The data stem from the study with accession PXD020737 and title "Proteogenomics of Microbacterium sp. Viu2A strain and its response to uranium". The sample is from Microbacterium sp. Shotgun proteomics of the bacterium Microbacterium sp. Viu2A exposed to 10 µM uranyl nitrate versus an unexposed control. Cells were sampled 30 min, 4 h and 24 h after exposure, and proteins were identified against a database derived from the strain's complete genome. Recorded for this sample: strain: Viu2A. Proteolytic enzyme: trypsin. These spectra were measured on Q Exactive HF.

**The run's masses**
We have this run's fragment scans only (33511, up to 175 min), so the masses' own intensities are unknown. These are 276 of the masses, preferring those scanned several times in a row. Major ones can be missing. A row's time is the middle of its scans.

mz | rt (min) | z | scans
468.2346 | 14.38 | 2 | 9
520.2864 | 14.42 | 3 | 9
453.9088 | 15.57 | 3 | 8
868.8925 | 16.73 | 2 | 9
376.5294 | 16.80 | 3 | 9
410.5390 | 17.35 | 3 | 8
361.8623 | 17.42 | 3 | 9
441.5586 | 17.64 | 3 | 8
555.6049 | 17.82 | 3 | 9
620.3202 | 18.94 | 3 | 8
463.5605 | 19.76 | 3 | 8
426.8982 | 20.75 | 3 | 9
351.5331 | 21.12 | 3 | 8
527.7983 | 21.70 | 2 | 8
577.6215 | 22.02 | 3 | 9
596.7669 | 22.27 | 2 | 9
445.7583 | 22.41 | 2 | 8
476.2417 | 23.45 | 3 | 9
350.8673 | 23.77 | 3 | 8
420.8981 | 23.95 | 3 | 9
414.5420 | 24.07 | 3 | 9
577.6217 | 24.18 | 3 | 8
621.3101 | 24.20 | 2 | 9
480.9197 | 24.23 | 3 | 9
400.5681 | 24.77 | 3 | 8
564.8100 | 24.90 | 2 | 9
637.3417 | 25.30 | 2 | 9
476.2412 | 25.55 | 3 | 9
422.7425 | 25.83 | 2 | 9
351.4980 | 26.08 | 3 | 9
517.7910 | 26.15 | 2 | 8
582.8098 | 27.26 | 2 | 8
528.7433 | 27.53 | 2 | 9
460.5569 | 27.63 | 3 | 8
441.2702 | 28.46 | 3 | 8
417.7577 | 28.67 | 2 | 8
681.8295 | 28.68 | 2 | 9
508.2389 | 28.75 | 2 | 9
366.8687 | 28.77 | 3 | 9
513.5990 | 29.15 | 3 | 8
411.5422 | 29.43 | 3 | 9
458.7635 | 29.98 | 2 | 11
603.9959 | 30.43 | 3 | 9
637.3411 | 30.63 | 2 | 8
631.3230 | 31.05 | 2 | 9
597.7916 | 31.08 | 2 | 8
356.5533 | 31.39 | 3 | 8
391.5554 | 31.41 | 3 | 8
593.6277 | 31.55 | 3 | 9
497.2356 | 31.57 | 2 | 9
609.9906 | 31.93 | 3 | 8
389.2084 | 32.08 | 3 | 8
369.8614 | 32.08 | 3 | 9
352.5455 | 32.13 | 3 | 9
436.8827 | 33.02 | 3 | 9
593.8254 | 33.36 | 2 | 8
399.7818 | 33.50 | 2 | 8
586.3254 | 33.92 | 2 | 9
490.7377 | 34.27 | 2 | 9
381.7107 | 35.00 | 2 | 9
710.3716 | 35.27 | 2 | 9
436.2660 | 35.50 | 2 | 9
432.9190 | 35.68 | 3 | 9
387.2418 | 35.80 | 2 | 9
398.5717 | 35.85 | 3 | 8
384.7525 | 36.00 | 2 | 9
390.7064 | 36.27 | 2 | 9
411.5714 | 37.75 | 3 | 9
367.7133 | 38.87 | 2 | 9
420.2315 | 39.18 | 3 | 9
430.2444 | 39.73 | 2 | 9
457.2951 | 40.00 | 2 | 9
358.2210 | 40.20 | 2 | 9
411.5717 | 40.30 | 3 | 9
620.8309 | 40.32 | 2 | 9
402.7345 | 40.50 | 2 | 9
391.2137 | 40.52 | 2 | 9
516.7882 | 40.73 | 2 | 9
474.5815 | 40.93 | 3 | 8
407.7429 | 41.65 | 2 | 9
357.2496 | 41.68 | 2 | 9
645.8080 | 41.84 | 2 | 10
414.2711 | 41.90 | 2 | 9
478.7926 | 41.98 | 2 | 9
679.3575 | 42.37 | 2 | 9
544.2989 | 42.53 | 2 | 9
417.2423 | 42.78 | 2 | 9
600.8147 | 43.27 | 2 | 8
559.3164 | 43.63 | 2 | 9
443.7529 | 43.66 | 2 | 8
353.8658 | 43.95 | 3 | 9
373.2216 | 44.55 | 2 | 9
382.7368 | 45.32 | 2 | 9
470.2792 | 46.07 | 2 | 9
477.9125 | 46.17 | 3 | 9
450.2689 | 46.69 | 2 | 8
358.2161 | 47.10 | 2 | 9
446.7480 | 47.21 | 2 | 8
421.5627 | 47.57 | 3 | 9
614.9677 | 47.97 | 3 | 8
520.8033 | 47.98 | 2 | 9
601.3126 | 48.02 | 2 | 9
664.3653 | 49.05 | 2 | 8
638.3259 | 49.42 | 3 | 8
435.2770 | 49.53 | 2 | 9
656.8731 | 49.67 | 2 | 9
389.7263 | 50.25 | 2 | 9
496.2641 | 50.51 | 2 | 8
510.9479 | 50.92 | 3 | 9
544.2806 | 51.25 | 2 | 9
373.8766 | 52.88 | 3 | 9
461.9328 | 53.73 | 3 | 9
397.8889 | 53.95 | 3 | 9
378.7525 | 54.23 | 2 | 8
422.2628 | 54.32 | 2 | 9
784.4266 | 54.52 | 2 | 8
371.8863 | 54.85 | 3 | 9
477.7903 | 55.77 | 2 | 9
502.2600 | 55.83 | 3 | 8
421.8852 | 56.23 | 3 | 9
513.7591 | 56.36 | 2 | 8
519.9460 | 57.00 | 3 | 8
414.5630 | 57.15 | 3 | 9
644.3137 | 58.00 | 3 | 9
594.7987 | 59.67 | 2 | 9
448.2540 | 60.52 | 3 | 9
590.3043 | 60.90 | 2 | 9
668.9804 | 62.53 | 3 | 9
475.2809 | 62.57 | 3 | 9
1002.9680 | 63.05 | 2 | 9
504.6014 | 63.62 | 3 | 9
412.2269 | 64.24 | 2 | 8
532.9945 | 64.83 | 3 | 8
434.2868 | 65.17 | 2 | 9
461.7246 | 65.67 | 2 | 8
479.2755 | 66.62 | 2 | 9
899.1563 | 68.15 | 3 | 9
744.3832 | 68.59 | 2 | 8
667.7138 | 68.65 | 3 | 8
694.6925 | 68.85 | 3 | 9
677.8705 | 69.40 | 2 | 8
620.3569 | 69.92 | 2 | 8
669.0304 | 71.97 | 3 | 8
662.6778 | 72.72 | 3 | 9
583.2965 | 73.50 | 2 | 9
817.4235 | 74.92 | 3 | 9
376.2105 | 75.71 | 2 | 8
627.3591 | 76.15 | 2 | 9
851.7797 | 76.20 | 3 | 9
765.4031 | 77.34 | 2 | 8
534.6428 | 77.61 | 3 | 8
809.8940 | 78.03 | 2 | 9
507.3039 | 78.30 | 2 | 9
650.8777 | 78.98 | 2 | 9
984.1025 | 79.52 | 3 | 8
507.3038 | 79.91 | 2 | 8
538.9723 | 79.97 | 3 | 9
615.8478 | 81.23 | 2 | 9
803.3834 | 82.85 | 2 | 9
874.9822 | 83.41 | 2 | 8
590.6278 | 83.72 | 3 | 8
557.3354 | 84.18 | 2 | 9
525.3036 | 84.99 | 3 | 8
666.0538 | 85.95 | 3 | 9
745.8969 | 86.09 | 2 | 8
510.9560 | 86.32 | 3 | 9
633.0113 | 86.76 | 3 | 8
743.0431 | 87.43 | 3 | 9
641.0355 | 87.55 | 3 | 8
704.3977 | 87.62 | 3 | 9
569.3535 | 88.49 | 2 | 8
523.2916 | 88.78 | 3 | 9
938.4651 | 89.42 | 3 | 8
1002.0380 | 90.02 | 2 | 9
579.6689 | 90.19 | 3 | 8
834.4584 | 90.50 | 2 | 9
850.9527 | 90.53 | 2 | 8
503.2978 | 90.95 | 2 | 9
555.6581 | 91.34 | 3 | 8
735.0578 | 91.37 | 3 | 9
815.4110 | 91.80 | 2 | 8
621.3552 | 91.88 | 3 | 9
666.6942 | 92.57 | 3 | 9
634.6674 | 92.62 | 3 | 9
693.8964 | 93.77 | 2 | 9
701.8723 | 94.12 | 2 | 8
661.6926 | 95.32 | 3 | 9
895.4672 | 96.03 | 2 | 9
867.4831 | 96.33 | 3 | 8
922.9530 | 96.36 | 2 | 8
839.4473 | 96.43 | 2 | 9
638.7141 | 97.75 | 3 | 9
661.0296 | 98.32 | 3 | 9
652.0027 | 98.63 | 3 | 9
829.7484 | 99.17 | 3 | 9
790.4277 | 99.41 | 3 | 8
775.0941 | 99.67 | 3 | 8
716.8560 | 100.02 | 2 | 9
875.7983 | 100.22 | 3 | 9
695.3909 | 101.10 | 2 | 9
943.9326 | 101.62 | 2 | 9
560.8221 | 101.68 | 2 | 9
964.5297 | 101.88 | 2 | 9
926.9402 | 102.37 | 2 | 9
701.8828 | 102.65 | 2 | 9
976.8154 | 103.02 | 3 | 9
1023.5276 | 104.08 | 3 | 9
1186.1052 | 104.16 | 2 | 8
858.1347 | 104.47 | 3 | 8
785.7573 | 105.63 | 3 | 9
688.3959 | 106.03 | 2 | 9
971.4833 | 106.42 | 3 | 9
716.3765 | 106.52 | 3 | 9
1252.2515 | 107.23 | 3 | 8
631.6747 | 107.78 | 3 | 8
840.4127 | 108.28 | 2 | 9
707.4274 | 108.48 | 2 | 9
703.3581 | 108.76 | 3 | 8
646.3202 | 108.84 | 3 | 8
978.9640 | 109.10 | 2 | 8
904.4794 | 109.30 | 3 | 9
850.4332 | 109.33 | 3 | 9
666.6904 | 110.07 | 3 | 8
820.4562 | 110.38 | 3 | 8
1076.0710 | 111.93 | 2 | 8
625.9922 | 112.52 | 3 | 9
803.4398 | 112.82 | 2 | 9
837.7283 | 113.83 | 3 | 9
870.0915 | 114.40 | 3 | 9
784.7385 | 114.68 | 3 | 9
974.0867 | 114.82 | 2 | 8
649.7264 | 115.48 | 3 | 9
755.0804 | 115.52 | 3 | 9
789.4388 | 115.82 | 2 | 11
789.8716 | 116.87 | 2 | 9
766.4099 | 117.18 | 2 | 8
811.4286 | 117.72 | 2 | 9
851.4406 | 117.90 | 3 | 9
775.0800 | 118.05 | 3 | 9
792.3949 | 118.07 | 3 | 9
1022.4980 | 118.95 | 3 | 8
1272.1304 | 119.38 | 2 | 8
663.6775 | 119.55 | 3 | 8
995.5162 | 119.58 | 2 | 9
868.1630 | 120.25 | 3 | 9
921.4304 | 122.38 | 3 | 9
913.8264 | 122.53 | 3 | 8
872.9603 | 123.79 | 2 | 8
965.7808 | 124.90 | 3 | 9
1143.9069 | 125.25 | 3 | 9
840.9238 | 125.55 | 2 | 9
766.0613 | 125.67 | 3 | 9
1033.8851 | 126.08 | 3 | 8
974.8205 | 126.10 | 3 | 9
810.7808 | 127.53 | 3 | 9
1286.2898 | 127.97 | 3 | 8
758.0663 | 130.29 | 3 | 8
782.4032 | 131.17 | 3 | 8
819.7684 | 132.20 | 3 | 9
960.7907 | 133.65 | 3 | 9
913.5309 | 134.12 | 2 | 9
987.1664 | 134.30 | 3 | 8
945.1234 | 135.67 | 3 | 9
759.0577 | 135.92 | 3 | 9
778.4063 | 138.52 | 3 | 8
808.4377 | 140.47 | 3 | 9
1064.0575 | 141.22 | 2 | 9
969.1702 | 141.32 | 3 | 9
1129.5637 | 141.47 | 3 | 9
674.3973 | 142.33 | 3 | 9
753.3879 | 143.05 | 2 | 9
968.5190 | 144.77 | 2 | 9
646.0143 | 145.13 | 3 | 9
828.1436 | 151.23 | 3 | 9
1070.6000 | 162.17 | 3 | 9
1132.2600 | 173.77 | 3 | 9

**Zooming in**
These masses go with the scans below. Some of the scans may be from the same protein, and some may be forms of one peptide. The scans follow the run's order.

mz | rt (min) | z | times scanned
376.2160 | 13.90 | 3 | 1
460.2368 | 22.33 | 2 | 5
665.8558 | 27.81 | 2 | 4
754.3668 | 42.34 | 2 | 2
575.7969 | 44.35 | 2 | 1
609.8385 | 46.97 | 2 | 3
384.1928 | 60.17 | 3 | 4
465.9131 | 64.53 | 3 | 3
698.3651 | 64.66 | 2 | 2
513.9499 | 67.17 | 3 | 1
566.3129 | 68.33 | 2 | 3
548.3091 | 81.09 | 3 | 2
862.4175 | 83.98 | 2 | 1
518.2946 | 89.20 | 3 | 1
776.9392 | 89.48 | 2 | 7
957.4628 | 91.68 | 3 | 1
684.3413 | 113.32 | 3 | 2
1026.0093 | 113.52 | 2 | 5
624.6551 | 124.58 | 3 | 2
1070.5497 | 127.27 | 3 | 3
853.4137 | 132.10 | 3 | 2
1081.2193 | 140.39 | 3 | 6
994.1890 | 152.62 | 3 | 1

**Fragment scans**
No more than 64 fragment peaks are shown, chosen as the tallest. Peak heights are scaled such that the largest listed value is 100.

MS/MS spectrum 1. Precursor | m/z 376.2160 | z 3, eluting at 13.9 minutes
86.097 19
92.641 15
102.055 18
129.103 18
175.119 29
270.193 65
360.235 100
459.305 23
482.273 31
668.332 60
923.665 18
Fragment annotation:
86.097 L/I immonium
102.055 E immonium
175.119 y1
270.193 b2
360.235 y3
459.305 y4
482.273 b4
668.332 b6
Assignment: RIPDGEVGKR
Assignment confidence: 0.99
Alternatives: -
Protein: Uncharacterized protein (F6W70_02070, A0AAD3ZZA4, Microbacterium maritypicum)

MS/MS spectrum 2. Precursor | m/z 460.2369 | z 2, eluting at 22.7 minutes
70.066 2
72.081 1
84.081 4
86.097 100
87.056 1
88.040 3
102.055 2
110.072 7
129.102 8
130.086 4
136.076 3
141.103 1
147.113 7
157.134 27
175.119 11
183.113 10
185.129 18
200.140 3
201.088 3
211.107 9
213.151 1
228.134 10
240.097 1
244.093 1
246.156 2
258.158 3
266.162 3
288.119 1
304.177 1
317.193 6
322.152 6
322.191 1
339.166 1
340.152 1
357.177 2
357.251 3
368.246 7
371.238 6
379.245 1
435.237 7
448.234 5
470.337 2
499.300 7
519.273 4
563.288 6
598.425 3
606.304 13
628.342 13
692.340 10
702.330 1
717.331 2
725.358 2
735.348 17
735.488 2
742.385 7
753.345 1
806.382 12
Fragment annotation:
86.097 L/I immonium
102.055 E immonium
157.134 a2
175.119 y1
185.129 b2
201.088 internal AE
246.156 y2
288.119 internal AES
317.193 y3
448.234 y4
519.273 y5
606.304 y6
717.331 y7-H2O
735.348 y7
806.382 y8
Assignment: IAESAMAAR
Assignment confidence: 0.99
Alternatives: -
Protein: Fructose-bisphosphate aldolase (fbaA, A0AAD3X654, Microbacterium maritypicum)

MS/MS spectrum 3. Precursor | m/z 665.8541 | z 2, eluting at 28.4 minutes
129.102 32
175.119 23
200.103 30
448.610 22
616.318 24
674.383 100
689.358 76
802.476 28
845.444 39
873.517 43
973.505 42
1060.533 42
Fragment annotation:
129.102 a2
175.119 y1
616.318 y12++
674.383 y6
802.476 y7
873.517 y8
Assignment: VGGEDAKSALVER
Assignment confidence: 0.90
Alternatives: -
Protein: ATP synthase subunit delta (atpH, A0AAD3ZZS2, Microbacterium maritypicum)
Looks chimeric with: AGAASGAGVAEATAAR (2+), giving b3 200.103, y7 689.358, y9 845.444, y11 973.505, y12 1060.533

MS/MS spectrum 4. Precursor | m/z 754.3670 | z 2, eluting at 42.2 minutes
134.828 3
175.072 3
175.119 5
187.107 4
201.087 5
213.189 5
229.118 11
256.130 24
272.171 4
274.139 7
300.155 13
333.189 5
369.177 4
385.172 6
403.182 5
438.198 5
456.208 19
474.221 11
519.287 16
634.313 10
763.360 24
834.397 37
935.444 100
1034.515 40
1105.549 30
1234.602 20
Fragment annotation:
175.072 b2
175.119 y1
187.107 internal SV
201.087 internal EA
229.118 internal VE
256.130 b3-H2O
274.139 b3
300.155 internal VEA
333.189 y3
385.172 b4-H2O
403.182 b4
456.208 b5-H2O
474.221 b5
519.287 y5
634.313 y6
763.360 y7
834.397 y8
935.444 y9
1034.515 y10
1105.549 y11
1234.602 y12
Assignment: SSVEAVTAEDSVSAR
Assignment confidence: 0.99
Alternatives: -
Protein: ABC transporter substrate-binding protein (PWF71_17410, A0AAJ5VBA7, Microbacterium maritypicum)

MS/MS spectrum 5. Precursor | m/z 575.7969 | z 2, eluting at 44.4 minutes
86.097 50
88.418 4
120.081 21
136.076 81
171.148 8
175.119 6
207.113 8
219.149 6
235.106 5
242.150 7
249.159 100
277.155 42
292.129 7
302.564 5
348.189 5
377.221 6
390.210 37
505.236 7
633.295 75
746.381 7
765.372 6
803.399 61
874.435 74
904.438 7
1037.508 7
Fragment annotation:
86.097 L/I immonium
136.076 Y immonium
175.119 y1
207.113 internal YA-CO
235.106 internal YA
242.150 internal AGL
249.159 a2
277.155 b2
292.129 internal YAG
348.189 b3
390.210 y4
505.236 y5
633.295 y7
746.381 y8
803.399 y9
874.435 y10
1037.508 y11
Assignment: LYAGLGADGSAR
Assignment confidence: 0.99
Alternatives: -
Protein: M18 family aminopeptidase (PWF71_14280, A0AAJ5VA27, Microbacterium maritypicum)

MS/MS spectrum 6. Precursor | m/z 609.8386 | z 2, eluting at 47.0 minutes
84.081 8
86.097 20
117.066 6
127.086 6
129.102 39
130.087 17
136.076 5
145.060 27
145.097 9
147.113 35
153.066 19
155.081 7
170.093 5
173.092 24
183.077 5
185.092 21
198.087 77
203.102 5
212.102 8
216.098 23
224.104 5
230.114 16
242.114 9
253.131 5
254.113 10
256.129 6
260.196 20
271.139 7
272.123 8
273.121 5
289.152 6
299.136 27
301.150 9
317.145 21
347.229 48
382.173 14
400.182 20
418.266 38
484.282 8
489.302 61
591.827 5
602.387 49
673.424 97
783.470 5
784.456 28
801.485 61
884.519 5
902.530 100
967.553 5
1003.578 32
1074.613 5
Fragment annotation:
84.081 K-NH3 immonium
86.097 L/I immonium
117.066 a2
129.102 y1-H2O
130.087 y1-NH3
145.060 b2
145.097 internal AT-CO
147.113 y1
155.081 internal AT-H2O
173.092 internal AT
185.092 internal TT-H2O
198.087 b3-H2O
203.102 internal TT
212.102 internal TQ-H2O
216.098 b3
230.114 internal TQ
260.196 y2
289.152 a4
299.136 b4-H2O
301.150 internal TQA
317.145 b4
347.229 y3
400.182 b5-H2O
418.266 y4
489.302 y5
602.387 y6
673.424 y7
783.470 y8-H2O
784.456 y8-NH3
801.485 y8
884.519 y9-H2O
902.530 y9
1003.578 y10
1074.613 y11
Assignment: GSATTQALAASIK
Assignment confidence: 0.99
Alternatives: -
Protein: ATP synthase subunit delta (atpH, A0AAD3ZZS2, Microbacterium maritypicum)

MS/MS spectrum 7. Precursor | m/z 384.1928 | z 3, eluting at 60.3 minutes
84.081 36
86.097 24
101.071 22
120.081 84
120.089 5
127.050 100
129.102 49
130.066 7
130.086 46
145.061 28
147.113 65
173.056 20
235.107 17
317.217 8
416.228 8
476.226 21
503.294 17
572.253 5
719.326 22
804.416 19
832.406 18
Fragment annotation:
84.081 K-NH3 immonium
86.097 L/I immonium
120.081 F immonium
129.102 y1-H2O
130.086 y1-NH3
145.061 a2
147.113 y1
173.056 b2
317.217 y3
416.228 y7++
476.226 internal DFGR
503.294 y4
Assignment: GDFGRDWGLK
Assignment confidence: 0.99
Alternatives: -
Protein: Nucleoside-diphosphate kinase (ndk, A0ACD4BAJ8, Microbacterium maritypicum)

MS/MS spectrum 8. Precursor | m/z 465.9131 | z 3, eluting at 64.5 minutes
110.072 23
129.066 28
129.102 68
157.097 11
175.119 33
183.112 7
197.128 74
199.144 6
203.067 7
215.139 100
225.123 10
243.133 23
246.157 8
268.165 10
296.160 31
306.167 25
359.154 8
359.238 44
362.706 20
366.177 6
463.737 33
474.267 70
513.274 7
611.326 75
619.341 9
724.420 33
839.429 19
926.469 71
Fragment annotation:
110.072 H immonium
129.066 internal AG
129.102 internal GV-CO
157.097 internal GV
175.119 y1
203.067 internal SD
215.139 a2
225.123 b2-H2O
243.133 b2
246.157 y2
296.160 b3-H2O
306.167 y5++
359.154 internal GVSD
359.238 y3
362.706 y6++
366.177 internal DLH
463.737 y8++
474.267 y4
513.274 y9++
611.326 y5
724.420 y6
839.429 y7
926.469 y8
Assignment: ELAGVSDLHDLAR
Assignment confidence: 0.99
Alternatives: -
Protein: M18 family aminopeptidase (PWF71_14280, A0AAJ5VA27, Microbacterium maritypicum)

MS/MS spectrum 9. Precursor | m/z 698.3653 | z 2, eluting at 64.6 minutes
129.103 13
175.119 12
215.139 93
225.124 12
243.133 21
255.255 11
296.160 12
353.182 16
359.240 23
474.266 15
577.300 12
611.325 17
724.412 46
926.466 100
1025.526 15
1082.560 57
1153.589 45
Same neutral mass as scan 8, at another charge and at about the same time. Shared peaks include that scan's b2, y1, y3, y4, y5, y6 and y8.
Fragment annotation:
175.119 y1
215.139 a2
225.124 b2-H2O
243.133 b2
296.160 b3-H2O
353.182 b4-H2O
359.240 y3
474.266 y4
577.300 y11++
611.325 y5
724.412 y6
926.466 y8
1025.526 y9
1082.560 y10
1153.589 y11
Assignment: ELAGVSDLHDLAR
Assignment confidence: 0.99
Alternatives: -
Protein: M18 family aminopeptidase (PWF71_14280, A0AAJ5VA27, Microbacterium maritypicum)

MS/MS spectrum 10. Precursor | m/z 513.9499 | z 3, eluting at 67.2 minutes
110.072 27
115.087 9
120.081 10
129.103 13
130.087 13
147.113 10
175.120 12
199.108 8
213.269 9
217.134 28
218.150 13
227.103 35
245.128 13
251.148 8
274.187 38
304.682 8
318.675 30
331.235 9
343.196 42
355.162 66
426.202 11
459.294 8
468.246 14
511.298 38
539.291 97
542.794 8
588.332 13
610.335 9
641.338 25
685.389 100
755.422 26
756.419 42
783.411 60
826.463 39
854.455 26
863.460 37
Fragment annotation: none
Assignment: none found

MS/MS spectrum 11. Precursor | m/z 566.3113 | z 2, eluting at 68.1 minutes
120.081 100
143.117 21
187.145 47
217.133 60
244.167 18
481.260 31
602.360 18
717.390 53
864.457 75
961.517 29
Fragment annotation:
120.081 F immonium
143.117 a2
481.260 y8++
602.360 y5
717.390 y6
864.457 y7
961.517 y8
Assignment: VAPFDNTLVR
Assignment confidence: 0.90
Alternatives: -
Protein: ABC transporter substrate-binding protein (PWF71_17410, A0AAJ5VBA7, Microbacterium maritypicum)

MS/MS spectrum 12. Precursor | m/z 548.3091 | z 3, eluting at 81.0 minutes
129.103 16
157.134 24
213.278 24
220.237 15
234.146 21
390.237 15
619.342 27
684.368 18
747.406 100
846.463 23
Fragment annotation:
129.103 y1-H2O
234.146 y2
390.237 y4
619.342 y7
684.368 b8
747.406 y9
846.463 y10
Assignment: LQGAGVSAIVGAAASGVSK
Assignment confidence: 0.90
Alternatives: -
Protein: ABC transporter substrate-binding protein (PWF71_04510, A0AAJ5VCV5, Microbacterium maritypicum)

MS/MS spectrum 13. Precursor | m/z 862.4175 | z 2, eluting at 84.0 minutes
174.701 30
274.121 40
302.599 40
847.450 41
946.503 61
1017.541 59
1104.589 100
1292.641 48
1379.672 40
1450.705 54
Fragment annotation:
274.121 b2
847.450 y8
946.503 y9
1017.541 y10
1104.589 y11
1292.641 y13
1379.672 y14
1450.705 y15
Assignment: LC(cam)ASGMSAVTMAAQAVR
Assignment confidence: 0.90
Alternatives: -
Protein: Putative beta-ketoadipyl-CoA thiolase (MLI01_12680, A0A4Y4B8Z9, Microbacterium maritypicum)

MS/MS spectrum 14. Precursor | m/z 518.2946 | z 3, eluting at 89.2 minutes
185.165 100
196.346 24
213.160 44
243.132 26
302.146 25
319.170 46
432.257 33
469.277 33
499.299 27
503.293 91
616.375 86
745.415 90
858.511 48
Fragment annotation:
185.165 a2
213.160 b2
243.132 internal EL
302.146 y3-NH3
319.170 y3
432.257 y4
469.277 b5
503.293 y5
616.375 y6
745.415 y7
858.511 y8
Assignment: VIAANPELELALGSR
Assignment confidence: 0.99
Alternatives: -
Protein: ATP synthase subunit delta (atpH, A0AAD3ZZS2, Microbacterium maritypicum)

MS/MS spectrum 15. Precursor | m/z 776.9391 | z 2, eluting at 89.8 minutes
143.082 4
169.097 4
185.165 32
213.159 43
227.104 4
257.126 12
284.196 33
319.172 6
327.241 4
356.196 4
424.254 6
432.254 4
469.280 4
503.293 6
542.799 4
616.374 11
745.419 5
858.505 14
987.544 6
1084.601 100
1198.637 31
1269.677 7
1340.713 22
The same neutral mass as scan 14, in a different charge state. Shared peaks include scan 14's b2, b5, y3, y4, y5, y6, y7 and y8.
Fragment annotation:
143.082 internal AA
185.165 a2
213.159 b2
227.104 internal PE
257.126 internal AAN
284.196 b3
319.172 y3
432.254 y4
469.280 b5
503.293 y5
542.799 y10++
616.374 y6
745.419 y7
858.505 y8
987.544 y9
1084.601 y10
1198.637 y11
1269.677 y12
1340.713 y13
Assignment: VIAANPELELALGSR
Assignment confidence: 0.99
Alternatives: -
Protein: ATP synthase subunit delta (atpH, A0AAD3ZZS2, Microbacterium maritypicum)

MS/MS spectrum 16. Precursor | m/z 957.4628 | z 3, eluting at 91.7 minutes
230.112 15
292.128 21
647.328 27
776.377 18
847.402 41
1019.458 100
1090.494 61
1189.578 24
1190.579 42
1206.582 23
Fragment annotation:
230.112 b3
292.128 internal YQ
647.328 y7
776.377 y8
847.402 y9
1019.458 y11
1090.494 y12
1189.578 y13
1206.582 b13
Assignment: TGAVSAAPEHDAVYQAIVAGDAEGAAAAMR
Assignment confidence: 0.90
Alternatives: -
Protein: GntR family transcriptional regulator (PWF71_02420, A0AAJ6AP43, Microbacterium maritypicum)

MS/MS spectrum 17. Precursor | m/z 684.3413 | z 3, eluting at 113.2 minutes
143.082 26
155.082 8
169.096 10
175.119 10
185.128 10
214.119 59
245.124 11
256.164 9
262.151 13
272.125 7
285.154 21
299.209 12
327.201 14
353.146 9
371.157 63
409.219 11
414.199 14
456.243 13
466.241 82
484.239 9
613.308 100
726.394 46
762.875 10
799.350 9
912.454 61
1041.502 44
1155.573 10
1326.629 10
Fragment annotation:
143.082 b2
155.082 internal PG
175.119 y1
185.128 internal AI
214.119 b3
245.124 y2-NH3
256.164 internal AAI
262.151 y2
299.209 a4
327.201 b4
371.157 internal PGTD
409.219 y3
466.241 y4
484.239 internal PGTDI
613.308 y5
726.394 y6
762.875 y14++
912.454 y8
1041.502 y9
Assignment: AAAIAEPGTDIEGELFGFSR
Assignment confidence: 0.99
Alternatives: -
Protein: ATP synthase subunit delta (atpH, A0AAD3ZZS2, Microbacterium maritypicum)

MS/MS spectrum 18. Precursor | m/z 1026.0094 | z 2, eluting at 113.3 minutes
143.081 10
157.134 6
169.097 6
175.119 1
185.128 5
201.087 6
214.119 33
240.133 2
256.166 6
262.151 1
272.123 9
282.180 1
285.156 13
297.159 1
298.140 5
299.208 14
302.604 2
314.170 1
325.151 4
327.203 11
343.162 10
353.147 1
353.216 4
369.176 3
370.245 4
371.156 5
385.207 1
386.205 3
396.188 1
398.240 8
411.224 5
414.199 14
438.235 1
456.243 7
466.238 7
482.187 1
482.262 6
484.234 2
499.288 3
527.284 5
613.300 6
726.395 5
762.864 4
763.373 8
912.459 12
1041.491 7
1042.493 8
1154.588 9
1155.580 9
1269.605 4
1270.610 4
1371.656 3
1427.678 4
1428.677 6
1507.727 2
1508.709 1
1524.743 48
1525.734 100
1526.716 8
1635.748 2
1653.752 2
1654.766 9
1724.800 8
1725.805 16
The same neutral mass as scan 17, at another charge and at about the same time. Recurring here: that scan's y1, y2, y4, y5, y6, y8, y9 and y14++.
Fragment annotation:
143.081 b2
175.119 y1
214.119 b3
256.166 internal AAI
262.151 y2
298.140 internal AEP
299.208 a4
314.170 internal IAE
327.203 b4
370.245 a5
371.156 internal PGTD
385.207 internal AIAE
398.240 b5
411.224 internal IAEP
466.238 y4
499.288 a6
527.284 b6
613.300 y5
726.395 y6
762.864 y14++
912.459 y8
1041.491 y9
1042.493 y9 13C
1154.588 y10
1269.605 y11
1270.610 y11 13C
1427.678 y13
1428.677 y13 13C
1507.727 y14-NH3
1524.743 y14
1635.748 y15-H2O
1653.752 y15
1724.800 y16
Assignment: AAAIAEPGTDIEGELFGFSR
Assignment confidence: 0.99
Alternatives: -
Protein: ATP synthase subunit delta (atpH, A0AAD3ZZS2, Microbacterium maritypicum)

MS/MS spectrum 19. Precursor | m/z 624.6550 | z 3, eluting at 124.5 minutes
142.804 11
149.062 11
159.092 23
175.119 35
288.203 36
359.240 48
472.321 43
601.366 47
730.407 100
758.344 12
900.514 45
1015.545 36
Fragment annotation:
159.092 W immonium
175.119 y1
288.203 y2
359.240 y3
472.321 y4
601.366 y5
730.407 y6
758.344 b7
900.514 y8
1015.545 y9
Assignment: WSNAGELVDGIEELAIR
Assignment confidence: 0.99
Alternatives: -
Protein: ATP synthase subunit delta (atpH, A0AAD3ZZS2, Microbacterium maritypicum)

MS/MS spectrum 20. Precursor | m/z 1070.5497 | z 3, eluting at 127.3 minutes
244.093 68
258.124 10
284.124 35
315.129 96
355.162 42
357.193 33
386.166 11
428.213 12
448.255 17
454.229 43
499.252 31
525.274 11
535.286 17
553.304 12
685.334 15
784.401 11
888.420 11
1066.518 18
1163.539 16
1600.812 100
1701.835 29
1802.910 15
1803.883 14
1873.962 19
Fragment annotation:
244.093 b3
258.124 internal AW
284.124 internal PAD
315.129 b4
355.162 internal PADA
357.193 internal AWV
428.213 b5
448.255 y4
454.229 internal PADAV
499.252 b6
535.286 y5
685.334 b7
784.401 b8
888.420 y8
1163.539 y11
1600.812 y15
1701.835 y16
1802.910 y17
1873.962 y18
Assignment: DGAAIAWVVPADAVATTPVQIFGAHTDSPGFK
Assignment confidence: 0.90
Alternatives: -
Protein: M18 family aminopeptidase (PWF71_14280, A0AAJ5VA27, Microbacterium maritypicum)

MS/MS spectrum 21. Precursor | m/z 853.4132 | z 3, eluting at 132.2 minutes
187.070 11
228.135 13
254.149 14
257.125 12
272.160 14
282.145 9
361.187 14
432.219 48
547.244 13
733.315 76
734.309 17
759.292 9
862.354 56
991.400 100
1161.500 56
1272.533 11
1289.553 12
Fragment annotation:
187.070 internal EG
228.135 internal VQ
254.149 b3-H2O
257.125 internal QQ
272.160 b3
361.187 y3
432.219 y4
547.244 y5
733.315 y7
862.354 y8
991.400 y9
1161.500 y11
1272.533 y12-NH3
1289.553 y12
Assignment: GLTLEQTVEAVQQGIEEGEDAADR
Assignment confidence: 0.90
Alternatives: -
Protein: adenosine deaminase (add1, A0A4Y4B7Y2, Microbacterium maritypicum)

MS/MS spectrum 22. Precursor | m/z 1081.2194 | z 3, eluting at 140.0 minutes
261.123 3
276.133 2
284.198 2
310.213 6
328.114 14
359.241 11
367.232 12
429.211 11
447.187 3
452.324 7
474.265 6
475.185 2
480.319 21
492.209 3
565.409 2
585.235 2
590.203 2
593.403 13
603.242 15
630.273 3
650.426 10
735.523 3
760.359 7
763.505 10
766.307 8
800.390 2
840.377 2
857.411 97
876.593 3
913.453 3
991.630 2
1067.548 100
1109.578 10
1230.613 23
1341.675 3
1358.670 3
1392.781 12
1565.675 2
Fragment annotation: none
Assignment: unidentified

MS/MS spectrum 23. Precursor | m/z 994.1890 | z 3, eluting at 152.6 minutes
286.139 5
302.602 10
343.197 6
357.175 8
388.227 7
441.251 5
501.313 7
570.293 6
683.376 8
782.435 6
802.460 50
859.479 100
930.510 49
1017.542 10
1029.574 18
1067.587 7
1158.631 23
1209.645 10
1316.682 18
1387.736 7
Fragment annotation: none
Assignment: no peptide assigned

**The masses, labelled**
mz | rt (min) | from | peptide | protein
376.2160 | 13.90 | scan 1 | RIPDGEVGKR | Uncharacterized protein (A0AAD3ZZA4)
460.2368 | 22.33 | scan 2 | IAESAMAAR | fbaA
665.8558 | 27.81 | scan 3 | VGGEDAKSALVER | atpH
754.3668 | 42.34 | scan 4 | SSVEAVTAEDSVSAR | ABC transporter substrate-binding protein (A0AAJ5VBA7)
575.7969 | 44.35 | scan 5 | LYAGLGADGSAR | M18 family aminopeptidase (A0AAJ5VA27)
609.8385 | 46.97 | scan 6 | GSATTQALAASIK | atpH
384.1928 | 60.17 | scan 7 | GDFGRDWGLK | ndk
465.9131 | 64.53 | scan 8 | ELAGVSDLHDLAR | M18 family aminopeptidase (A0AAJ5VA27)
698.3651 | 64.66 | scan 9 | ELAGVSDLHDLAR | M18 family aminopeptidase (A0AAJ5VA27)
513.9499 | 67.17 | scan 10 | unassigned | -
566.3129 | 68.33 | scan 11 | VAPFDNTLVR | ABC transporter substrate-binding protein (A0AAJ5VBA7)
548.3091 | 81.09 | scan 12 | LQGAGVSAIVGAAASGVSK | ABC transporter substrate-binding protein (A0AAJ5VCV5)
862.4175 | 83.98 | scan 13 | LC(cam)ASGMSAVTMAAQAVR | Putative beta-ketoadipyl-CoA thiolase (A0A4Y4B8Z9)
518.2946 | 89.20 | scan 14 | VIAANPELELALGSR | atpH
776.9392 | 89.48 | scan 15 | VIAANPELELALGSR | atpH
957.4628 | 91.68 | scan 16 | TGAVSAAPEHDAVYQAIVAGDAEGAAAAMR | GntR family transcriptional regulator (A0AAJ6AP43)
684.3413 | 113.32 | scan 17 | AAAIAEPGTDIEGELFGFSR | atpH
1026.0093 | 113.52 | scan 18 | AAAIAEPGTDIEGELFGFSR | atpH
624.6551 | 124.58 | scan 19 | WSNAGELVDGIEELAIR | atpH
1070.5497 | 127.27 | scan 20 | DGAAIAWVVPADAVATTPVQIFGAHTDSPGFK | M18 family aminopeptidase (A0AAJ5VA27)
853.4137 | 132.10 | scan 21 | GLTLEQTVEAVQQGIEEGEDAADR | add1
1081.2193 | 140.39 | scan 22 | unassigned | -
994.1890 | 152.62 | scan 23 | unassigned | -

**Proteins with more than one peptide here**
- Scans 3, 6, 14, 15, 17, 18 and 19: 5 peptides of ATP synthase subunit delta (atpH, A0AAD3ZZS2, Microbacterium maritypicum). These scans cover residues 2-14 and 84-148 of its 263 residues.
- Scans 4 and 11: 2 peptides of ABC transporter substrate-binding protein (PWF71_17410, A0AAJ5VBA7, Microbacterium maritypicum). These scans cover residues 120-134 and 278-287 of its 498 residues.
- Scans 5, 8, 9 and 20: 3 peptides of M18 family aminopeptidase (PWF71_14280, A0AAJ5VA27, Microbacterium maritypicum). These scans cover residues 62-93, 285-296 and 407-419 of its 427 residues.